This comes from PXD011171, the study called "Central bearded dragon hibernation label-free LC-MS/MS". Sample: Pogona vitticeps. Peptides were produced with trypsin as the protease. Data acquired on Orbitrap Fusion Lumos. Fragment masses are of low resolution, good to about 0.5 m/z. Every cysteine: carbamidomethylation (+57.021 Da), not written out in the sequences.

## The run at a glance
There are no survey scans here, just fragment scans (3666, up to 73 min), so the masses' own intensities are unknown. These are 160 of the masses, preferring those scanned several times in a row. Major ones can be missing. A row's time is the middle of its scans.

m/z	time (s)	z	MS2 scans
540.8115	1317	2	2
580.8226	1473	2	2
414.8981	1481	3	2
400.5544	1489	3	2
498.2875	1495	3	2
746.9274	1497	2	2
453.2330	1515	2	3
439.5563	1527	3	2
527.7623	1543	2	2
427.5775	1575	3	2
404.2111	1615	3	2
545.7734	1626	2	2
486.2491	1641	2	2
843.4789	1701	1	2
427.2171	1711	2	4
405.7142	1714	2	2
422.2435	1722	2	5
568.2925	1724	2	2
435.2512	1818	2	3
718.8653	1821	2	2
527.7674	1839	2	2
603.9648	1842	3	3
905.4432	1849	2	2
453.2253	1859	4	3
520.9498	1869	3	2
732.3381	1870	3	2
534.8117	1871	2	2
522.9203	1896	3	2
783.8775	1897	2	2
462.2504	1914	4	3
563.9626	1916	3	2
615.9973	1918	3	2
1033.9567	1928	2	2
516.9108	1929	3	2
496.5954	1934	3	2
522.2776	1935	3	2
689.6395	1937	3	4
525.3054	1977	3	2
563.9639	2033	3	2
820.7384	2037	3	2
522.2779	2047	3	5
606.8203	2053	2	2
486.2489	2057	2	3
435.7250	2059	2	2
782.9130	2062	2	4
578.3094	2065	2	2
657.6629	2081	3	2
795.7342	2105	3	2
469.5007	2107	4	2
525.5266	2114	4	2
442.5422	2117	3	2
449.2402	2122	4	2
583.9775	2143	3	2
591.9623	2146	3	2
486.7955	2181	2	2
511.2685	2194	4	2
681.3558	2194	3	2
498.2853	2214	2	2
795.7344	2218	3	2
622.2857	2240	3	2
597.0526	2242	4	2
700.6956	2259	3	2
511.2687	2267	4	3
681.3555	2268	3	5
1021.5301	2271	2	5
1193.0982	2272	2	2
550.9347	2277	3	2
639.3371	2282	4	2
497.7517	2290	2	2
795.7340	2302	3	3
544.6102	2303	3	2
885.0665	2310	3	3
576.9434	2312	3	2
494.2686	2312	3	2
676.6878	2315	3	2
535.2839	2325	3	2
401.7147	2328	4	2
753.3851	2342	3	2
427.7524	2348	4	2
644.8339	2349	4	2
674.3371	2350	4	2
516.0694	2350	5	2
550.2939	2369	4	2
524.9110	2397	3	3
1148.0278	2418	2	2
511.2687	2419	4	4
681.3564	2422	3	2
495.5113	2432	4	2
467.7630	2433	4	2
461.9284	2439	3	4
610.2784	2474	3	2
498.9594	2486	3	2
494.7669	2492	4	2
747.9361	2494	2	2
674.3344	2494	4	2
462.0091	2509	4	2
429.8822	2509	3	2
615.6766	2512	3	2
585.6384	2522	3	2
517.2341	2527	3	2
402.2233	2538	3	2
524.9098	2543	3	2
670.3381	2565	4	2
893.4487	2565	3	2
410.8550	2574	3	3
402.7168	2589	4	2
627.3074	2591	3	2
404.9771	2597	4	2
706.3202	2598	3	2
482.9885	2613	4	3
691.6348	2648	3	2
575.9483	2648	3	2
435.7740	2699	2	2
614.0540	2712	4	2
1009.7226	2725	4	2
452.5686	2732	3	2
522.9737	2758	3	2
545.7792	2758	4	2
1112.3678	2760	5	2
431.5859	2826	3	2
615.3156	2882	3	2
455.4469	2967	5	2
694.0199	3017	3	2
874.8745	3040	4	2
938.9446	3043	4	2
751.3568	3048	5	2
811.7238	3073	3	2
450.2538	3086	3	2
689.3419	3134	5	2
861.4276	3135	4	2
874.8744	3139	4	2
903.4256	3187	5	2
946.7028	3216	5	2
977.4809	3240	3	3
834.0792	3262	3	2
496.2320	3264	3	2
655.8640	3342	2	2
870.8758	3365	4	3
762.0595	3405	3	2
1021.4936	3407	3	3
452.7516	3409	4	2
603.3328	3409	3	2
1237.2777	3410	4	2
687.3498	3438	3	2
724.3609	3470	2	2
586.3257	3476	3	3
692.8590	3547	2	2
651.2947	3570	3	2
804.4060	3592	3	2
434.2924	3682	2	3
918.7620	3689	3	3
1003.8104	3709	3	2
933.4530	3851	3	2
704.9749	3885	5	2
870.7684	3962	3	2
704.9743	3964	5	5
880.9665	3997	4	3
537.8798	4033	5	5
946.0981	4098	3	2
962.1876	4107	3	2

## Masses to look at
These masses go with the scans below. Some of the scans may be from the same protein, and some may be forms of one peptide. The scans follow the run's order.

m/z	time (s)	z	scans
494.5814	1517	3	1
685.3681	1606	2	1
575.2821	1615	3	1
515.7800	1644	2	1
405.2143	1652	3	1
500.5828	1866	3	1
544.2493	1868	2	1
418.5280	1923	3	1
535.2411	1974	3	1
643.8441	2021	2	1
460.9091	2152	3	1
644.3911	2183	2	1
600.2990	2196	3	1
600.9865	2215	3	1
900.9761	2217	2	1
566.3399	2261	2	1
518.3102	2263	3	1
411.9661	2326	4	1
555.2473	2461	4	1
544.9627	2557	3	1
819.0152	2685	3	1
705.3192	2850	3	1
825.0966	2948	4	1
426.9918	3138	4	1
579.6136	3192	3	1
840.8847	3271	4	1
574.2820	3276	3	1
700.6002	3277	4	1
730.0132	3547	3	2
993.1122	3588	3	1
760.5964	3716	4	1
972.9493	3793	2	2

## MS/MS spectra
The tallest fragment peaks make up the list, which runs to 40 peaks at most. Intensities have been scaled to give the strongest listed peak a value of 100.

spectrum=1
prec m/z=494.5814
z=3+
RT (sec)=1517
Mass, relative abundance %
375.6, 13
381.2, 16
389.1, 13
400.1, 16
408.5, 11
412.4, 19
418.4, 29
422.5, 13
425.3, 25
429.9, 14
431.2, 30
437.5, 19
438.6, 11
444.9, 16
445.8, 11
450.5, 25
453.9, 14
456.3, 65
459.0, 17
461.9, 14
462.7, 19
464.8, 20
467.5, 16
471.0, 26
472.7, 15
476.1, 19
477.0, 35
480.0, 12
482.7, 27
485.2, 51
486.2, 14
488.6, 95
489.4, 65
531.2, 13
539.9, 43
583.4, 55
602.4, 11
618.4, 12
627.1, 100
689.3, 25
Peak annotations: 375.6 (y7(2+)), 425.3 (y8(2+) +V), 539.9 (y10(2+) +TK), 583.4 (y11(2+) +S), 627.1 (y12(2+) +S), 456.3 (y13(3+) +N), 489.4 (y9(2+) or b10(2+)), 488.6 (p-H2O(3+))
Top hit: DNSSTKVSTGRSSR
How sure: high

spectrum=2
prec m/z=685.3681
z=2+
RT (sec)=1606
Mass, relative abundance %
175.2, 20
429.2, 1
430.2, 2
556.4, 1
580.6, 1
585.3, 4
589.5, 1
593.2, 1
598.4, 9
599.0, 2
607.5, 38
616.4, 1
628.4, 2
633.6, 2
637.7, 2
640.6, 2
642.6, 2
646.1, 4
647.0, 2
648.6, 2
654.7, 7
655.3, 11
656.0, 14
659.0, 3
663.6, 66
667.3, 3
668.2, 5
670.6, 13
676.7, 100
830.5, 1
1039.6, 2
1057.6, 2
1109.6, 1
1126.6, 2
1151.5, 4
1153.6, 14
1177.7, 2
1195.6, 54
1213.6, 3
Peak annotations: 175.2 (y1 +R), 556.4 (y4 +PQR), 1126.6 (y10), 1213.6 (y11 +S), 607.5 (y11(2+)), 616.4 (b6), 1039.6 (b10), 1195.6 (b11 +R), 1177.7 (b11-H2O), 676.7 (p-H2O(2+))
Top hit: RSPTSSPTPQRR
How sure: very high

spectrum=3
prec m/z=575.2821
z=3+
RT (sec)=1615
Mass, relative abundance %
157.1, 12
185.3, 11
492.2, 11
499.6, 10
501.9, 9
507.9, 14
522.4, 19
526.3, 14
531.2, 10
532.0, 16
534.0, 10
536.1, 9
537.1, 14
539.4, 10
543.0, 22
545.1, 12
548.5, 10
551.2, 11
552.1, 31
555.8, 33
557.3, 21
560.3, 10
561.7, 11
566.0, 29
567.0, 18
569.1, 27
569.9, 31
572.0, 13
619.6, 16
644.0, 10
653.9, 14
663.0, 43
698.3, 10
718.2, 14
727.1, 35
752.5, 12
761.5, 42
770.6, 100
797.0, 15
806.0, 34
Peak annotations: 663.0 (y12(2+)), 698.3 (y13(2+) +A), 727.1 (y14(2+) +G), 770.6 (y15(2+) +S), 806.0 (y16(2+) +A), 185.3 (b2 +LA), 761.5 (y15-H2O(2+)), 157.1 (a2 or y1-H2O), 619.6 (y11(2+) or b14(2+))
Top hit: LASGASSSASSSDERRR
How sure: high

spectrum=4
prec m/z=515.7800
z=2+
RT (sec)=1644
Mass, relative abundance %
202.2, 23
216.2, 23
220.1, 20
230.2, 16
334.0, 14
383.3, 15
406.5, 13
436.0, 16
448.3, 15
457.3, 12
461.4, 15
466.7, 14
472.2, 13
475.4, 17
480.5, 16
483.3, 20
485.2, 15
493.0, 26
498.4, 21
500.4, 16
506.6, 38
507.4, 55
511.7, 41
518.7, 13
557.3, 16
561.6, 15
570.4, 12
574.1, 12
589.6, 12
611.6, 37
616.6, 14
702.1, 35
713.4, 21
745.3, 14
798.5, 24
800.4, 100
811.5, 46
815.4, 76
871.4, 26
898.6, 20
Peak annotations: 220.1 (y2 +SN), 574.1 (y6), 815.4 (y8 +LK), 216.2 (b2 +SK), 457.3 (b4 +LK), 811.5 (b8), 898.6 (b9 +S), 557.3 (y6-NH3), 506.6 (p-H2O(2+))
Top hit: SKLKEGPASN
How sure: very high

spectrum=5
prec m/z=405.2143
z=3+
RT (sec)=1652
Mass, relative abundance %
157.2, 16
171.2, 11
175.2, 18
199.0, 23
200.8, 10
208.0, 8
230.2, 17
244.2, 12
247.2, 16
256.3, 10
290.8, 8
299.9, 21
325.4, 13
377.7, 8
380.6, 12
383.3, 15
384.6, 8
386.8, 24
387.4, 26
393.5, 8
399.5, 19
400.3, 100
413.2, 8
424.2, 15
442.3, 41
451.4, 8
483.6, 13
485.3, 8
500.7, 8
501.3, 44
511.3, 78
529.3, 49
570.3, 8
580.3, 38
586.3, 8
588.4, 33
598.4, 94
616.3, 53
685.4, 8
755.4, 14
Against scan 2, the neutral mass is about 156.10 Da lighter. The peaks in common include that scan's b6 and y1. Moved by the same mass: that scan's y4 to 400.3 (y3 here).
Peak annotations: 175.2 (y1 +R), 400.3 (y3 +PQ), 200.8 (y3(2+)), 501.3 (y4 +T), 598.4 (y5 +P), 685.4 (y6 +S), 386.8 (y7(2+) +S), 244.2 (b2 +RS), 171.2 (b3(2+) +P), 442.3 (b4 +T), 616.3 (b6 +SS), 157.2 (y1-H2O), 383.3 (y3-NH3), 290.8 (y5-H2O(2+)), 755.4 (y7-NH3), 377.7 (y7-H2O(2+)), 424.2 (b4-H2O), 256.3 (b5-H2O(2+)), 299.9 (y5(2+) or b6-H2O(2+)), 511.3 (b10-H2O(2+) or b5-H2O), 529.3 (b5 or y10(2+))
Top hit: RSPTSSPTPQR
How sure: very high

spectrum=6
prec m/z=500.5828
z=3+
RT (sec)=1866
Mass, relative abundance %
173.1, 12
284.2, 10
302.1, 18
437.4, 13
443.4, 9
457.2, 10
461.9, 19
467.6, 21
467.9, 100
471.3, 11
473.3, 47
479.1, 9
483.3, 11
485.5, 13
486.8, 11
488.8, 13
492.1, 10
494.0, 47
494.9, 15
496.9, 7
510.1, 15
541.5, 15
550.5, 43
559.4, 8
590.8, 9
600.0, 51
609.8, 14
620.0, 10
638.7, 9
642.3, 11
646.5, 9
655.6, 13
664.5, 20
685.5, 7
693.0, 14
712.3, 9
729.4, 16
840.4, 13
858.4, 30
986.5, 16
Peak annotations: 284.2 (y2 +HK), 729.4 (y6), 986.5 (y8 +KE), 494.0 (y8(2+)), 550.5 (y9(2+) +I), 600.0 (y10(2+) +V), 664.5 (y11(2+) +E), 443.4 (y11(3+)), 693.0 (y12(2+) +G), 173.1 (b2 +DG), 302.1 (b3 +E), 712.3 (y6-NH3), 655.6 (y11-H2O(2+)), 471.3 (b9-H2O(2+)), 541.5 (y9-H2O(2+) or y4), 642.3 (y5 or b6), 840.4 (b8-H2O or y7-H2O), 858.4 (y7 or b8)
Top hit: DGEVIKESTQEHK
How sure: very high

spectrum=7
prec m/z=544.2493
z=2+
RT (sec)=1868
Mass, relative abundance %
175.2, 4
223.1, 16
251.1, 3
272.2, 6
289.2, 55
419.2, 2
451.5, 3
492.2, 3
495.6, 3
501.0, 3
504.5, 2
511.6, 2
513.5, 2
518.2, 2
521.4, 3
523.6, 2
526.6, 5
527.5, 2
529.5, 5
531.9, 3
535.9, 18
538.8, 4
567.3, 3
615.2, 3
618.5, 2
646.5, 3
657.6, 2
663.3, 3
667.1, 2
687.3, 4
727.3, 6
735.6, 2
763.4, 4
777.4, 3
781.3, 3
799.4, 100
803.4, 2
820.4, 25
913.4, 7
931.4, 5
Peak annotations: 175.2 (y1 +R), 289.2 (y2 +N), 567.3 (y4 +YD), 419.2 (y7(2+) +GGR), 251.1 (b2 +SY), 799.4 (b7), 913.4 (b8 +N), 272.2 (y2-NH3), 763.4 (y6-NH3), 820.4 (y7-NH3), 781.3 (b7-H2O), 223.1 (a2)
Top hit: SYGGRYDNR
How sure: high

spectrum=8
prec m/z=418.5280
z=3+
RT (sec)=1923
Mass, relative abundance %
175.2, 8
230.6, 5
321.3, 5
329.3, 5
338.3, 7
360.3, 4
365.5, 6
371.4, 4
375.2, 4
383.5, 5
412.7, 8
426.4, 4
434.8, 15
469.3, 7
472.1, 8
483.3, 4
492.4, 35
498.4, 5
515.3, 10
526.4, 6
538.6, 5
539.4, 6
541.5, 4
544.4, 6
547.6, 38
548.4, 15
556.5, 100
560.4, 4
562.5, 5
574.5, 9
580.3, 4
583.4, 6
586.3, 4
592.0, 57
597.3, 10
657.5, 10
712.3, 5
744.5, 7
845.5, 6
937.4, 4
Peak annotations: 175.2 (y1 +R), 338.3 (y2 +Y), 469.3 (y3 +M), 597.3 (y4 +Q), 712.3 (y5 +D), 434.8 (y6(2+) +R), 492.4 (y7(2+) +D), 556.5 (y8(2+) +Q), 592.0 (y9(2+) +A), 657.5 (b6), 329.3 (b6(2+)), 321.3 (y2-NH3), 580.3 (y4-NH3), 483.3 (y7-H2O(2+)), 412.7 (p-H2O(3+))
Top hit: AAQDRDQMYR
How sure: very high

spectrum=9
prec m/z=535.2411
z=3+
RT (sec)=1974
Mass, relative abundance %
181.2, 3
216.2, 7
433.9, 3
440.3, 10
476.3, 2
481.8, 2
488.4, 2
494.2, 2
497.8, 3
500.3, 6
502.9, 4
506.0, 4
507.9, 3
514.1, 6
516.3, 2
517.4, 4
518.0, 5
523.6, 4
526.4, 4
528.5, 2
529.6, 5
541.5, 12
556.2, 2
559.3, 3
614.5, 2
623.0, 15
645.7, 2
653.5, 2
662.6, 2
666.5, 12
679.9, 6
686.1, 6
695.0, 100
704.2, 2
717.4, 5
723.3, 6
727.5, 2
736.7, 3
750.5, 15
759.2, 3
Peak annotations: 723.3 (y7), 440.3 (y8(2+) +R), 497.8 (y9(2+) +D), 541.5 (y10(2+) +S), 623.0 (y11(2+) +Y), 666.5 (y12(2+) +S), 695.0 (y13(2+) +G), 216.2 (b2 +SQ)
Top hit: SQGSYSDRPSGGSYR
How sure: very high

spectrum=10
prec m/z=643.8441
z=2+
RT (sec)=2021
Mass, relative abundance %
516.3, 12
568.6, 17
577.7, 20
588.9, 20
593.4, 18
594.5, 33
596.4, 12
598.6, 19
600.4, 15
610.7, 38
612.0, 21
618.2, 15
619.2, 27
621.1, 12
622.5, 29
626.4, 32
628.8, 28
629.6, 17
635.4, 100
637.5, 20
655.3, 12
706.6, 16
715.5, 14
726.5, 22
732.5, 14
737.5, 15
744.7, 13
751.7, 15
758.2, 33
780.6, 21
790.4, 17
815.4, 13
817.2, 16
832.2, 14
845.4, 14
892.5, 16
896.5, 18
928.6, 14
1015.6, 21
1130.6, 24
Peak annotations: 1130.6 (y12), 815.4 (b9), 928.6 (b10 +L), 1015.6 (b11 +S)
Top hit: RSAASASPSLSPR
How sure: high

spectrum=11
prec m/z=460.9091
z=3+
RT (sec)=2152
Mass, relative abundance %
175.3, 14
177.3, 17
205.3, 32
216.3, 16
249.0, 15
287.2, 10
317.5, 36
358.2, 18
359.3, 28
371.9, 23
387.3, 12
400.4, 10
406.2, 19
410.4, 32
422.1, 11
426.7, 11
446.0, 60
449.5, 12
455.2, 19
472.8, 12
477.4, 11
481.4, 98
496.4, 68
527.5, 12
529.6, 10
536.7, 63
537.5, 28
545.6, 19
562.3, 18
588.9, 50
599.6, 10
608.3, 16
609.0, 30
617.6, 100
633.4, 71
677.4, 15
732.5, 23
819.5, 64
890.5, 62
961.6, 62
Peak annotations: 175.3 (y1 +R), 359.3 (y3 +AL), 496.4 (y4 +H), 249.0 (y4(2+)), 633.4 (y5 +H), 317.5 (y5(2+)), 732.5 (y6 +V), 819.5 (y7 +S), 410.4 (y7(2+)), 890.5 (y8 +A), 446.0 (y8(2+)), 961.6 (y9 +A), 481.4 (y9(2+)), 545.6 (y10(2+) +Q), 588.9 (y11(2+) +S), 617.6 (y12(2+) +G), 205.3 (b2 +FG), 562.3 (b6), 455.2 (p-H2O(3+))
Top hit: FGSQAASVHHALR
How sure: very high

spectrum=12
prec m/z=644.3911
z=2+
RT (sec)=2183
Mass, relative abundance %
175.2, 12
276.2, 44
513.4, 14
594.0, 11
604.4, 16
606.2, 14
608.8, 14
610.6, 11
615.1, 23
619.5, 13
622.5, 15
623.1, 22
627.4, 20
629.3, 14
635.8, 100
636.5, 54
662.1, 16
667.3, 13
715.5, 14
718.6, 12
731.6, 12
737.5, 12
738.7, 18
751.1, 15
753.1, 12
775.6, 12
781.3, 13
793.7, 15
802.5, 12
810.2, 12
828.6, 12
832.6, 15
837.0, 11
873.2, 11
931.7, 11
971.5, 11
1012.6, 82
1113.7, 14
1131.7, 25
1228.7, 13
Peak annotations: 175.2 (y1 +R), 276.2 (y2 +T), 832.6 (y7), 931.7 (y8 +V), 1131.7 (y10 +SI), 1012.6 (b9), 1113.7 (b10 +T), 715.5 (y6-H2O), 635.8 (p-H2O(2+))
Top hit: RSIVVKTVETR
How sure: high

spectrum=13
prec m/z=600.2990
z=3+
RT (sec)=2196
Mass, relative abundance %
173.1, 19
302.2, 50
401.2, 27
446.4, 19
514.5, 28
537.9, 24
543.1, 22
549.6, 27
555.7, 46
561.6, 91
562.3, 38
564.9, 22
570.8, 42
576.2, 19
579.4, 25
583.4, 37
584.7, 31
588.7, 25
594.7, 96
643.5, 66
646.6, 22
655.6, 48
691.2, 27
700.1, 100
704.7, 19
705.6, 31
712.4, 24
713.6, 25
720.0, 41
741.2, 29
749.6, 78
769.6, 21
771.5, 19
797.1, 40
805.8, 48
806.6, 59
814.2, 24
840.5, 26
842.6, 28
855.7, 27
Against scan 6, the neutral mass is about 299.15 Da heavier. Recurring here: that scan's b2 and b3. Shifted by that mass, divided by the ion's charge: scan 6's y2 to 583.4 (y5 here), y8(2+) to 643.5 (y11(2+) here), y9(2+) to 700.1 (y12(2+) here), y10(2+) to 749.6 (y13(2+) here), y11(2+) to 814.2 (y14(2+) here).
Peak annotations: 446.4 (y4), 583.4 (y5 +H), 712.4 (y6 +E), 840.5 (y7 +Q), 579.4 (y10(2+) +EST), 643.5 (y11(2+) +K), 700.1 (y12(2+) +I), 749.6 (y13(2+) +V), 814.2 (y14(2+) +E), 543.1 (y14(3+)), 842.6 (y15(2+) +G), 562.3 (y15(3+)), 173.1 (b2 +DG), 302.2 (b3 +E), 401.2 (b4 +V), 771.5 (b7 +IKE), 805.8 (b14(2+)), 537.9 (b14(3+)), 855.7 (b15(2+) +V), 797.1 (b14-H2O(2+)), 594.7 (p-H2O(3+))
Top hit: DGEVIKESTQEHKEVA
How sure: very high

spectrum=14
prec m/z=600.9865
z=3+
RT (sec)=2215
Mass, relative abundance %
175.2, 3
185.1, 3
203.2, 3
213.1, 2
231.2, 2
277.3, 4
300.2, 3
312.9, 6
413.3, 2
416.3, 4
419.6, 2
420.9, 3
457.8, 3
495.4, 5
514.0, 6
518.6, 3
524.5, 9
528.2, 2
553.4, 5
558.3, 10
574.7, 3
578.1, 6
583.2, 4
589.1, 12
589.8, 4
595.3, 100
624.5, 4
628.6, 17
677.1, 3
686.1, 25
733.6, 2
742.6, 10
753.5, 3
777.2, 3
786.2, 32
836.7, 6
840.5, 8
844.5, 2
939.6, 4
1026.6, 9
Peak annotations: 175.2 (y1 +R), 416.3 (y3 +LK), 553.4 (y4 +H), 277.3 (y4(2+)), 624.5 (y5 +A), 312.9 (y5(2+)), 753.5 (y6 +E), 840.5 (y7 +S), 420.9 (y7(2+)), 939.6 (y8 +V), 1026.6 (y9 +S), 514.0 (y9(2+)), 578.1 (y10(2+) +K), 628.6 (y11(2+) +T), 686.1 (y12(2+) +D), 742.6 (y13(2+) +L), 786.2 (y14(2+) +S), 524.5 (y14(3+)), 836.7 (y15(2+) +T), 558.3 (y15(3+)), 231.2 (b2 +ET), 589.1 (b11(2+)), 213.1 (b2-H2O), 300.2 (b3-H2O), 413.3 (b4-H2O), 528.2 (b5-H2O), 844.5 (b8-H2O), 203.2 (a2), 595.3 (p-H2O(3+))
Top hit: ETSLDTKSVSEAHLKR
How sure: very high

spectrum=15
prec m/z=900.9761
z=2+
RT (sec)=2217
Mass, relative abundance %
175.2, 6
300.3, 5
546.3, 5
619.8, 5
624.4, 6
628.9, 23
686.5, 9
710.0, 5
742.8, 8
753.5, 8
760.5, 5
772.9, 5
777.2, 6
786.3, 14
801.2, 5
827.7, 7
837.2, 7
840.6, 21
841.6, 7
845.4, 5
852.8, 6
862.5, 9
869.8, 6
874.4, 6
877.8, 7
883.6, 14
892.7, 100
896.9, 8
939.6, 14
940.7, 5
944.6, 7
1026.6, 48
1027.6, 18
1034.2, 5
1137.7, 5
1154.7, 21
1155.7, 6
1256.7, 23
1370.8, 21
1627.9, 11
The same neutral mass as scan 14, in a different charge state and at about the same time. Recurring here: that scan's y1, y5, y6, y7, y8, y9 and y14(2+).
Peak annotations: 175.2 (y1 +R), 624.4 (y5), 753.5 (y6 +E), 840.6 (y7 +S), 939.6 (y8 +V), 1026.6 (y9 +S), 1154.7 (y10 +K), 1370.8 (y12 +DT), 786.3 (y14(2+) +SL), 546.3 (b5), 862.5 (b8 +TKS), 1137.7 (y10-NH3), 300.3 (b3-H2O), 845.4 (b8-NH3), 944.6 (b9-NH3), 841.6 (y7 iso1), 940.7 (y8 iso1), 1027.6 (y9 iso1), 1155.7 (y10 iso1)
Top hit: ETSLDTKSVSEAHLKR
How sure: very high

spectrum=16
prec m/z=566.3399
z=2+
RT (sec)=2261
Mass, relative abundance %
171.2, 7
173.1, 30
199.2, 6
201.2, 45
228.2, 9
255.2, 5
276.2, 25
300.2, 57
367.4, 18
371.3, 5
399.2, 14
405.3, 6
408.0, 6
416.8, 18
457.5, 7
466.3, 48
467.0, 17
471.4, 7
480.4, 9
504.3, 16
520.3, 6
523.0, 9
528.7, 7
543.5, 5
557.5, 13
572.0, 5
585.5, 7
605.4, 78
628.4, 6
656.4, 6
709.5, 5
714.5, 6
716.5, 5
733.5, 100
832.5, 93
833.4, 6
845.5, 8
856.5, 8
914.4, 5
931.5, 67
Relative to scan 12, the neutral mass is about 156.10 Da lighter. The peaks in common include that scan's y2, y7 and y8. Moved by the same mass: that scan's b9 to 856.5 (b8 here).
Peak annotations: 276.2 (y2 +TR), 405.3 (y3 +E), 504.3 (y4 +V), 605.4 (y5 +T), 733.5 (y6 +K), 367.4 (y6(2+)), 832.5 (y7 +V), 416.8 (y7(2+)), 931.5 (y8 +V), 466.3 (y8(2+)), 523.0 (y9(2+) +I), 201.2 (b2 +SI), 300.2 (b3 +V), 399.2 (b4 +V), 628.4 (b6 +KT), 856.5 (b8 +VE), 716.5 (y6-NH3), 709.5 (b7-H2O), 173.1 (a2), 371.3 (a4), 557.5 (p-H2O(2+)), 833.4 (y7 iso1)
Top hit: SIVVKTVETR
How sure: very high

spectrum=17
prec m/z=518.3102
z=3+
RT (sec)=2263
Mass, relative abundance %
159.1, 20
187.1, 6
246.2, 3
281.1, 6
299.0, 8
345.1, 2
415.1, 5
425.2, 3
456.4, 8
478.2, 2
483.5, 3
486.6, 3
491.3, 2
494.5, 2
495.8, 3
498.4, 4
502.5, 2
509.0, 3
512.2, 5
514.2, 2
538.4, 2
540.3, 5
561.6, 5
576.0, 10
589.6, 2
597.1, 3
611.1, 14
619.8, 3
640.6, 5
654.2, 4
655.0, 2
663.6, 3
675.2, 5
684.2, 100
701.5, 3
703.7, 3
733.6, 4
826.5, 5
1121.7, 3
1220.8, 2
Peak annotations: 345.1 (y3 +VVK), 701.5 (y6 +RSI), 540.3 (y9(2+) +HLK), 576.0 (y10(2+) +A), 640.6 (y11(2+) +E), 684.2 (y12(2+) +S), 456.4 (y12(3+)), 733.6 (y13(2+) +V), 187.1 (b2 +SV), 611.1 (b6), 495.8 (b9-H2O(2+)), 159.1 (a2)
Top hit: SVSEAHLKRSIVVK
How sure: very high

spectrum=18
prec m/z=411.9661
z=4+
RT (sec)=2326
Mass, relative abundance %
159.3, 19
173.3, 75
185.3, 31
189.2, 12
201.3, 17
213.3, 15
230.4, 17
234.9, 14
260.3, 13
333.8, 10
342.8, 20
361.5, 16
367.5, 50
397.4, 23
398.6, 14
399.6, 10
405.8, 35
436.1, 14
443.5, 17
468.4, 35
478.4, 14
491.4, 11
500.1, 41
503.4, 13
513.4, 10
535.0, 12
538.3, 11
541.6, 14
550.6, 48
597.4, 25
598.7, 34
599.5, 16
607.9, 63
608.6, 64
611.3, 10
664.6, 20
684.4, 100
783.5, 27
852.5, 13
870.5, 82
Compared with scan 15, the neutral mass is about 156.10 Da lighter. Moved by the same mass: scan 15's y5 to 468.4 (y4 here), y6 to 597.4 (y5 here), y7 to 684.4 (y6 here), y8 to 783.5 (y7 here), y9 to 870.5 (y8 here).
Peak annotations: 260.3 (y2 +LK), 397.4 (y3 +H), 468.4 (y4 +A), 234.9 (y4(2+)), 597.4 (y5 +E), 684.4 (y6 +S), 342.8 (y6(2+)), 783.5 (y7 +V), 870.5 (y8 +S), 436.1 (y8(2+)), 500.1 (y9(2+) +K), 550.6 (y10(2+) +T), 367.5 (y10(3+)), 607.9 (y11(2+) +D), 405.8 (y11(3+)), 664.6 (y12(2+) +L), 443.5 (y12(3+)), 852.5 (y8-H2O)
Top hit: ETSLDTKSVSEAHLK
How sure: very high

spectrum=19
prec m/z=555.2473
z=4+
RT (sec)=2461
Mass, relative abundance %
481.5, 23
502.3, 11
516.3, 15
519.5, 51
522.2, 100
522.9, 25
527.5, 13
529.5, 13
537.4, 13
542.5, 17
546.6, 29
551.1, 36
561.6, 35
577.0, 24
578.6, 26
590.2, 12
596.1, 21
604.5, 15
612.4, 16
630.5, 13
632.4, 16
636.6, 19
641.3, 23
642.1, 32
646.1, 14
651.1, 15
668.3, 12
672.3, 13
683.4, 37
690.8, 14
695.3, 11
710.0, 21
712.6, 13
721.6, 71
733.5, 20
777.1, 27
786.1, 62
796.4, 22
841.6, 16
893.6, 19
Peak annotations: 683.4 (y5), 796.4 (y6 +I), 519.5 (y8(2+) +LK), 577.0 (y9(2+) +D), 641.3 (y10(2+) +E), 721.6 (y11(2+) +C), 786.1 (y12(2+) +E), 893.6 (y14(2+) +SQ), 502.3 (b5-H2O), 551.1 (p-H2O(4+))
Top hit: QSGCSQECEDLKIGYKCR
How sure: very high

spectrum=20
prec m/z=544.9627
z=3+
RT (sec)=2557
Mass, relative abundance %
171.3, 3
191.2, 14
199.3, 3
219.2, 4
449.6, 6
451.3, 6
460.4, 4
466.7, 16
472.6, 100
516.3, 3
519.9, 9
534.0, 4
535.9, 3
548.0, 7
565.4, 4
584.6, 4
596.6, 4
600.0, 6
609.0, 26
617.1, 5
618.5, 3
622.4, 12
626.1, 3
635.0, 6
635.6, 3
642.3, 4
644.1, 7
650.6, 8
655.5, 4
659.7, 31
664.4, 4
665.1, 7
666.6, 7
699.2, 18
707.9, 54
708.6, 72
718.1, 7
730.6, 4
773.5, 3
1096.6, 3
Peak annotations: 565.4 (y11(2+)), 609.0 (y12(2+) +S), 659.7 (y13(2+) +T), 707.9 (y14(2+) +P), 472.6 (y14(3+)), 219.2 (b2 +SM), 699.2 (y14-H2O(2+)), 191.2 (a2), 466.7 (y14-H2O(3+) or y14-NH3(3+))
Top hit: SMPTSGAIDRVAKATK
How sure: high

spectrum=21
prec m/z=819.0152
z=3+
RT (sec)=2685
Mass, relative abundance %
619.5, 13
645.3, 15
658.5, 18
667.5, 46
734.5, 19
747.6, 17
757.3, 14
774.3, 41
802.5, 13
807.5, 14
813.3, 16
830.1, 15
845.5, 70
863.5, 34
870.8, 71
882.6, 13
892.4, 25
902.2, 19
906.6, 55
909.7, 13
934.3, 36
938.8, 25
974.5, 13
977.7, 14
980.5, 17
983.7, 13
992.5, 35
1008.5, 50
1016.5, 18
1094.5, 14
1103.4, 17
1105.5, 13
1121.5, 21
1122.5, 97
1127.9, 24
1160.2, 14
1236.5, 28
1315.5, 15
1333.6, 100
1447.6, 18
Peak annotations: 734.5 (y6), 863.5 (y7 +E), 992.5 (y8 +E), 1121.5 (y9 +E), 1236.5 (y10 +D), 1333.6 (y11 +P), 667.5 (y11(2+)), 1447.6 (y12 +N), 645.3 (b6), 774.3 (b7 +E), 845.5 (b8 +A), 1008.5 (b9 +Y), 1122.5 (b10 +N), 974.5 (y8-H2O), 1103.4 (y9-H2O), 658.5 (y11-H2O(2+)), 757.3 (b7-NH3), 980.5 (a9), 1105.5 (y19-H2O(2+) or b10-NH3), 813.3 (p-H2O(3+))
Top hit: RASVCAEAYNPDEEEDDIESR
How sure: very high

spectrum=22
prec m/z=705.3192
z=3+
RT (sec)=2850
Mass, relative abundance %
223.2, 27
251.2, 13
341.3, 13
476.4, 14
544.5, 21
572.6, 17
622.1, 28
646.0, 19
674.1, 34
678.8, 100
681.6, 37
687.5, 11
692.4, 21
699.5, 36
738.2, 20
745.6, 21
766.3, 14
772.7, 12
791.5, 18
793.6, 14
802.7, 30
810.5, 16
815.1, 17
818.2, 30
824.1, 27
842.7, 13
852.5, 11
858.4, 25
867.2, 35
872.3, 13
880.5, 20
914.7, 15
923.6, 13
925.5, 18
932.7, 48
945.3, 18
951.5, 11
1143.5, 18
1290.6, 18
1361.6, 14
Peak annotations: 544.5 (y5), 810.5 (y7 +EH), 925.5 (y8 +D), 1143.5 (y10 +SM), 572.6 (y10(2+)), 1290.6 (y11 +F), 646.0 (y11(2+)), 1361.6 (y12 +A), 745.6 (y13(2+) +K), 802.7 (y14(2+) +N), 867.2 (y15(2+) +E), 932.7 (y16(2+) +M), 622.1 (y16(3+)), 251.2 (b2 +SY), 842.7 (b14(2+)), 923.6 (y16-H2O(2+)), 223.2 (a2), 341.3 (y6(2+) or y3-H2O), 681.6 (y12(2+) or y6), 793.6 (y14-H2O(2+) or y7-NH3), 699.5 (p-H2O(3+))
Top hit: SYMENKAFSMDEHNAALR
How sure: very high

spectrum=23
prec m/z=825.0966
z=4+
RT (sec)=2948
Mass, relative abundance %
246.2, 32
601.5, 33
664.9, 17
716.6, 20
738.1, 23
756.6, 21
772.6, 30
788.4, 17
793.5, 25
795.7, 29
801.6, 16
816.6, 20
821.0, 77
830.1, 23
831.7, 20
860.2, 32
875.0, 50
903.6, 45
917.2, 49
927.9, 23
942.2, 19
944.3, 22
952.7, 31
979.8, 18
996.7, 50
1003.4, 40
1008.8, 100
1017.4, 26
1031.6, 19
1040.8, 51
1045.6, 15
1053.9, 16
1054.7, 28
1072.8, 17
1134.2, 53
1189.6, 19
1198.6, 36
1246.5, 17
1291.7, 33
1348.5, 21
Peak annotations: 601.5 (y5), 801.6 (y7 +EA), 1003.4 (y9 +SD), 1246.5 (y11 +DQ), 772.6 (y13(2+) +CH), 830.1 (y14(2+) +D), 903.6 (y15(2+) +F), 996.7 (y17(2+) +GE), 664.9 (y17(3+)), 1053.9 (y18(2+) +D), 1134.2 (y19(2+) +C), 756.6 (y19(3+)), 1198.6 (y20(2+) +E), 1291.7 (y21(2+) +W), 1348.5 (y22(2+) +L), 942.2 (y23(3+) +K), 979.8 (y24(3+) +N), 1008.8 (y25(3+) +S), 716.6 (b6), 1031.6 (b8 +WE), 1189.6 (y20-H2O(2+)), 1017.4 (b16-H2O(2+)), 246.2 (a2)
Top hit: CLSNKLWECDGEFDCHDQSDEAPKNSR
How sure: very high

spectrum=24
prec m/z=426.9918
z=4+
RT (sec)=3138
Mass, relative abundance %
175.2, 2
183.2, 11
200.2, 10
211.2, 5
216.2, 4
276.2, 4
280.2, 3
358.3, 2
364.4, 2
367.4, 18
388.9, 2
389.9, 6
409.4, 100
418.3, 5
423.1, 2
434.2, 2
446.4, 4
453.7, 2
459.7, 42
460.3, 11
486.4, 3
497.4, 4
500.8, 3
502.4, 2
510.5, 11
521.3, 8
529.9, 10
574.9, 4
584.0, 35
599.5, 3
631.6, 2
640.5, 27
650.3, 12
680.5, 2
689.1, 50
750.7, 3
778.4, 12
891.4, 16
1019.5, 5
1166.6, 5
Peak annotations: 175.2 (y1 +R), 434.2 (y3 +CV), 650.3 (y5 +ES), 778.4 (y6 +K), 891.4 (y7 +L), 446.4 (y7(2+)), 1019.5 (y8 +K), 510.5 (y8(2+)), 1166.6 (y9 +F), 584.0 (y9(2+)), 640.5 (y10(2+) +I), 689.1 (y11(2+) +P), 459.7 (y11(3+)), 216.2 (b2 +TN), 574.9 (y9-H2O(2+)), 631.6 (y10-H2O(2+))
Top hit: TNLPIFKLKESCVR
How sure: very high

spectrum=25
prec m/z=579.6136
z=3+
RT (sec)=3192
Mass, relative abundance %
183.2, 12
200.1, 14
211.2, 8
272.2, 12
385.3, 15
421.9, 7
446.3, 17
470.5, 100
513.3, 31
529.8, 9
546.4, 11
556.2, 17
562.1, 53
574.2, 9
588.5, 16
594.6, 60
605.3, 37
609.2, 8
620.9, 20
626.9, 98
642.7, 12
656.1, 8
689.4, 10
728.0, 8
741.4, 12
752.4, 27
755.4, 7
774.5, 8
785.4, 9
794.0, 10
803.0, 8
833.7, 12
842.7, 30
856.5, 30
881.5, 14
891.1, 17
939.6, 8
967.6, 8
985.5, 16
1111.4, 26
Peak annotations: 272.2 (y2 +PR), 385.3 (y3 +L), 513.3 (y4 +Q), 741.4 (y6 +DL), 856.5 (y7 +D), 985.5 (y8 +E), 605.3 (b5), 752.4 (b6 +F), 881.5 (b7 +E), 1111.4 (b9 +DD), 556.2 (b9(2+))
Top hit: M[+15.9949]RETAFEDDLQLPR
How sure: very high

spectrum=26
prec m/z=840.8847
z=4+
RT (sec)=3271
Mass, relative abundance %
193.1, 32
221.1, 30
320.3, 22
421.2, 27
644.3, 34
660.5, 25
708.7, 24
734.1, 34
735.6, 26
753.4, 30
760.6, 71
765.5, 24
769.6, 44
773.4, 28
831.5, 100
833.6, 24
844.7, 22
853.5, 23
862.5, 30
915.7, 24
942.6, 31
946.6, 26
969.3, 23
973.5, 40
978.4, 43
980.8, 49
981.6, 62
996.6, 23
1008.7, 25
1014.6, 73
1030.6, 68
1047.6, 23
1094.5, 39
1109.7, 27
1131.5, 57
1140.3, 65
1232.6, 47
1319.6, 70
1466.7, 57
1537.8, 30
Peak annotations: 644.3 (y5), 773.4 (y6 +E), 973.5 (y8 +SL), 1030.6 (y9 +G), 1131.5 (y10 +T), 1232.6 (y11 +T), 1319.6 (y12 +S), 660.5 (y12(2+)), 1466.7 (y13 +F), 734.1 (y13(2+)), 1537.8 (y14 +A), 769.6 (y14(2+)), 862.5 (y15(2+) +W), 942.6 (y16(2+) +C), 1014.6 (y18(2+) +GS), 1094.5 (y19(2+) +C), 915.7 (y24(3+)), 980.8 (y26(3+) +PV), 1047.6 (y28(3+) +VT), 221.1 (b2 +GY), 320.3 (b3 +V), 421.2 (b4 +T), 853.5 (y15-H2O(2+)), 193.1 (a2)
Top hit: GYVTPVKDQGQCGSCWAFSTTGSLEGQHFR
How sure: very high

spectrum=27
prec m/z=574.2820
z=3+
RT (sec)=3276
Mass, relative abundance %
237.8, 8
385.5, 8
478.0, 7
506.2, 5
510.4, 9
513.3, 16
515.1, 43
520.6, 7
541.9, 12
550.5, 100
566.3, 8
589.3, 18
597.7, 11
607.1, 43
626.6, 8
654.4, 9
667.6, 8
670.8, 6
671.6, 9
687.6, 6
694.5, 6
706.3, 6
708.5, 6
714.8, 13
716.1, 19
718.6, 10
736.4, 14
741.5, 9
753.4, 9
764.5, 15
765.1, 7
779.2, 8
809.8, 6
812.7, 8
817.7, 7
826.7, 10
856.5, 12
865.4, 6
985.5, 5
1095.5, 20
Compared with scan 25, this peptide measures about 15.99 Da lighter. The peaks in common include that scan's y3, y4, y6, y7 and y8. Moved by the same mass: scan 25's b5 to 589.3, b6 to 736.4, b7 to 865.4, b9 to 1095.5.
Peak annotations: 385.5 (y3 +LPR), 513.3 (y4 +Q), 626.6 (y5 +L), 741.5 (y6 +D), 856.5 (y7 +D), 985.5 (y8 +E), 589.3 (b5), 736.4 (b6 +F), 865.4 (b7 +E), 1095.5 (b9 +DD), 765.1 (b13-H2O(2+))
Top hit: MRETAFEDDLQLPR
How sure: very high

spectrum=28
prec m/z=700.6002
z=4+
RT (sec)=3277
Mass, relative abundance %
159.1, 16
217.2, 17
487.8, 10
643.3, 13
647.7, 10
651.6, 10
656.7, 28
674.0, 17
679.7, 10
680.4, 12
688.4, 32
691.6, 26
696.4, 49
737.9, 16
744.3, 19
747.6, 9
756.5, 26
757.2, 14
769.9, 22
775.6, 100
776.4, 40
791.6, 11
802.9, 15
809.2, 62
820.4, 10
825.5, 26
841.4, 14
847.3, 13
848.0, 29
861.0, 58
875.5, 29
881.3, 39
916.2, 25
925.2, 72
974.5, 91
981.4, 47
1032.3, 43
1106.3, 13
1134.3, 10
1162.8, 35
Peak annotations: 974.5 (y8), 487.8 (y8(2+)), 651.6 (y11(2+) +AQK), 744.3 (y13(2+) +KG), 825.5 (y14(2+) +Y), 861.0 (y15(2+) +A), 925.2 (y16(2+) +Q), 981.4 (y17(2+) +I), 1032.3 (y18(2+) +T), 688.4 (y18(3+)), 1134.3 (y20(2+) +GF), 756.5 (y20(3+)), 1162.8 (y21(2+) +G), 775.6 (y21(3+)), 809.2 (y22(3+) +T), 881.3 (y24(3+) +TD), 159.1 (b2 +SA), 916.2 (y16-H2O(2+)), 820.4 (b9-H2O), 696.4 (p-H2O(4+))
Top hit: SATDTGGFTIQAYKGAQKPTPMELMR
How sure: very high

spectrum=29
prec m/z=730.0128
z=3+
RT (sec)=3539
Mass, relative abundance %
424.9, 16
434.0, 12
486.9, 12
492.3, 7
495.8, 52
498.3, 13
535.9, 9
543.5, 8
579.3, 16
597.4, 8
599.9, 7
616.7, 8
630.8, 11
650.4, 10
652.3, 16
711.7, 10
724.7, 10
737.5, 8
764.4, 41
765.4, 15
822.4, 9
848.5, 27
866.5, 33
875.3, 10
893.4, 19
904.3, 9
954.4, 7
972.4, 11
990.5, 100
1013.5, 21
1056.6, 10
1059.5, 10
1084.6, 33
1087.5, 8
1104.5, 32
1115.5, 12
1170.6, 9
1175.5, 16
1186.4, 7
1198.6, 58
Peak annotations: 492.3 (y4), 579.3 (y5 +S), 650.4 (y6 +A), 764.4 (y7 +N), 893.4 (y8 +E), 990.5 (y9 +P), 495.8 (y9(2+)), 1104.5 (y10 +N), 1175.5 (y11 +A), 652.3 (b6), 866.5 (b8 +IT), 434.0 (b8(2+)), 1013.5 (b9 +F), 1084.6 (b10 +A), 1198.6 (b11 +N), 599.9 (b11(2+)), 875.3 (y8-H2O), 972.4 (y9-H2O), 1087.5 (y10-NH3), 848.5 (b8-H2O), 737.5 (a7)
Top hit: SRGFGFITFANPENASDAMR
How sure: very high

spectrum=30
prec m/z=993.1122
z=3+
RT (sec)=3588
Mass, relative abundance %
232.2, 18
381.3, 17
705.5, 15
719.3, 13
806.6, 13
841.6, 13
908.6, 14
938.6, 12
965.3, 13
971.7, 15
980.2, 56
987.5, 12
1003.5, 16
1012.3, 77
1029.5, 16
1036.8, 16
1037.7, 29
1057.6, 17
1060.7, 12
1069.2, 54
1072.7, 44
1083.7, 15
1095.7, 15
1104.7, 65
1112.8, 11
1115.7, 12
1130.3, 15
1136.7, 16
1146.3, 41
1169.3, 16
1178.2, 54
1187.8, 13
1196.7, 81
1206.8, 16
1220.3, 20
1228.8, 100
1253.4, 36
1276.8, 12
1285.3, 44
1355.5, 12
Peak annotations: 232.2 (y2 +GR), 719.3 (y7), 980.2 (y9 +M[+15.9949]N), 705.5 (y13(2+)), 806.6 (y15(2+) +SD), 1012.3 (y19(2+)), 1069.2 (y20(2+) +N), 1104.7 (y21(2+) +A), 1178.2 (y22(2+) +F), 1228.8 (y23(2+) +T), 1285.3 (y24(2+) +I), 1072.7 (b20(2+)), 1130.3 (b21(2+) +N), 381.3 (a4), 841.6 (b8 or y16(2+)), 987.5 (p-H2O(3+))
Top hit: GFGFITFANPENASDAMRAM[+15.9949]NGESVDGR
How sure: low
Other contenders: GFGFITFANPENASDAM[+15.9949]RAMNGESVDGR (very low)

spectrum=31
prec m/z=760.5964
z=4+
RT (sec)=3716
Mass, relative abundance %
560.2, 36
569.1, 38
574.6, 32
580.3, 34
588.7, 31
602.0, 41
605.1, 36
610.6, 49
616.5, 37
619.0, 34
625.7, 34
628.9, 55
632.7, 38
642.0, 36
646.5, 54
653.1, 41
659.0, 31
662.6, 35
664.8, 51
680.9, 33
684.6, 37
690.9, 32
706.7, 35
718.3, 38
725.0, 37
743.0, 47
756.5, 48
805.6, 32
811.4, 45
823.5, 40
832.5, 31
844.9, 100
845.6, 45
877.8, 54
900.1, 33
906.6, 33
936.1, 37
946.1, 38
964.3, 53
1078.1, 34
Peak annotations: 718.3 (y7), 832.5 (y8 +N), 964.3 (y18(2+)), 1078.1 (y20(2+) +NI)
Top hit: GFGFVTFENIDDAKDAMM[+15.9949]AMNGKSVDGR
How sure: low
Other contenders: GFGFVTFENIDDAKDAM[+15.9949]MAMNGKSVDGR (very low); GFGFVTFENIDDAKDAMMAM[+15.9949]NGKSVDGR (very low)

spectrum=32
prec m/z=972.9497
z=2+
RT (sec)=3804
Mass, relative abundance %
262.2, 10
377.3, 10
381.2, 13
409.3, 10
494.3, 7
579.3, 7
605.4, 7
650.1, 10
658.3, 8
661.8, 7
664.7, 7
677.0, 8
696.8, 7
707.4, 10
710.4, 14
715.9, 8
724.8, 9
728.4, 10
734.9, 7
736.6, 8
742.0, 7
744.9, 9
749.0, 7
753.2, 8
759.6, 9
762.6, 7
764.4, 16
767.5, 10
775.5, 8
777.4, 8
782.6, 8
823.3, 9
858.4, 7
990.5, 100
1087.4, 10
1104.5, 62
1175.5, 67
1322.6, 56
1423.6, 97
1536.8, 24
Against scan 29, this peptide measures about 243.13 Da lighter. The peaks in common include scan 29's y5, y7, y9, y10 and y11. Shifted by that mass: scan 29's b6 to 409.3 (b4 here).
Peak annotations: 377.3 (y3 +AMR), 579.3 (y5 +SD), 764.4 (y7 +NA), 990.5 (y9 +PE), 1104.5 (y10 +N), 1175.5 (y11 +A), 1322.6 (y12 +F), 661.8 (y12(2+)), 1423.6 (y13 +T), 1536.8 (y14 +I), 262.2 (b3 +GFG), 409.3 (b4 +F), 1087.4 (y10-NH3), 605.4 (b6-H2O), 823.3 (b8-H2O), 381.2 (a4), 494.3 (a5)
Top hit: GFGFITFANPENASDAMR
How sure: very high

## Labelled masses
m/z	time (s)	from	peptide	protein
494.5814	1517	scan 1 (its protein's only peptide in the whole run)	DNSSTKVSTGRSSR	ZNF638 (rests on one peptide)
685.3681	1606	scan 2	RSPTSSPTPQRR	DNM1
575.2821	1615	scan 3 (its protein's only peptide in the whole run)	LASGASSSASSSDERRR	TTBK1 (rests on one peptide)
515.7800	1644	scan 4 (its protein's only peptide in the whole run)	SKLKEGPASN	NT5C1B (rests on one peptide)
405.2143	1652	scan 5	RSPTSSPTPQR	DNM1
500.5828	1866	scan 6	DGEVIKESTQEHK	GFAP
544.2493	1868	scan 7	SYGGRYDNR	RNA-binding protein 3 (A0A6J0TXJ0)
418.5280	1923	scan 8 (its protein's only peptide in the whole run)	AAQDRDQMYR	TRA2B (rests on one peptide)
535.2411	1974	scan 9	SQGSYSDRPSGGSYR	CIRBP
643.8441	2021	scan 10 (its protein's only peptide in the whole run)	RSAASASPSLSPR	DNAJC6 (rests on one peptide)
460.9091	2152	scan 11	FGSQAASVHHALR	GFAP
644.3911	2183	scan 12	RSIVVKTVETR	GFAP
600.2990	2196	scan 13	DGEVIKESTQEHKEVA	GFAP
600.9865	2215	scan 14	ETSLDTKSVSEAHLKR	GFAP
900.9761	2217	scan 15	ETSLDTKSVSEAHLKR	GFAP
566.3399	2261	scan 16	SIVVKTVETR	GFAP
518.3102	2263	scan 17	SVSEAHLKRSIVVK	GFAP
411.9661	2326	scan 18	ETSLDTKSVSEAHLK	GFAP
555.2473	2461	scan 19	QSGCSQECEDLKIGYKCR	LRP1
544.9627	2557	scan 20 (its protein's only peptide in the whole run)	SMPTSGAIDRVAKATK	PGM1 (rests on one peptide)
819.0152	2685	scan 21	RASVCAEAYNPDEEEDDIESR	PRKAR2B
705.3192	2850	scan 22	SYMENKAFSMDEHNAALR	GPRC5B
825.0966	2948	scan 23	CLSNKLWECDGEFDCHDQSDEAPKNSR	LRP1
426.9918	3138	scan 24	TNLPIFKLKESCVR	SNX12
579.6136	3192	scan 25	M[+15.9949]RETAFEDDLQLPR	GPRC5B
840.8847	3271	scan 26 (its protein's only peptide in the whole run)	GYVTPVKDQGQCGSCWAFSTTGSLEGQHFR	CTSL (rests on one peptide)
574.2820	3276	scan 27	MRETAFEDDLQLPR	GPRC5B
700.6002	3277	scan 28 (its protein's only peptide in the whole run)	SATDTGGFTIQAYKGAQKPTPMELMR	Putative monooxygenase p33MONOX (A0A6J0TEH3) (rests on one peptide)
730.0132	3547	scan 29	SRGFGFITFANPENASDAMR	RNA-binding protein 3 (A0A6J0TXJ0)
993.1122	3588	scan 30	GFGFITFANPENASDAMRAM[+15.9949]NGESVDGR (site uncertain)	RNA-binding protein 3 (A0A6J0TXJ0)
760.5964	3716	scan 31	GFGFVTFENIDDAKDAMM[+15.9949]AMNGKSVDGR (site uncertain)	CIRBP
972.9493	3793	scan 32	GFGFITFANPENASDAMR	RNA-binding protein 3 (A0A6J0TXJ0)

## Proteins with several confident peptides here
- Scans 2 and 5: 2 peptides of dynamin GTPase (DNM1, A0ABM5F724). These scans cover residues 769-780 of its 896 residues.
- Scans 6, 11, 12, 13, 14, 15, 16, 17 and 18: 8 peptides of Glial fibrillary acidic protein (GFAP, A0A6J0U1G0). These scans cover residues 13-25 and 405-446 of its 446 residues.
- Scans 7, 29, 30 and 32: 4 peptides of RNA-binding protein 3 (LOC110081131, A0A6J0TXJ0). These scans cover residues 46-75 and 111-119 of its 152 residues.
- Scans 9 and 31: 2 peptides of Cold-inducible RNA-binding protein (CIRBP, A0A6J0TMW4). These scans cover residues 48-75 and 148-162 of its 173 residues.
- Scans 19 and 23: 2 peptides of Prolow-density lipoprotein receptor-related protein 1 isoform X1 (LRP1, A0A6J0SDP0). These scans cover residues 2943-2969 and 3021-3038 of its 4619 residues.
- Scans 22, 25 and 27: 2 peptides of G-protein coupled receptor family C group 5 member B isoform X1 (GPRC5B, A0ABM5EZ47). These scans cover residues 369-400 of its 449 residues.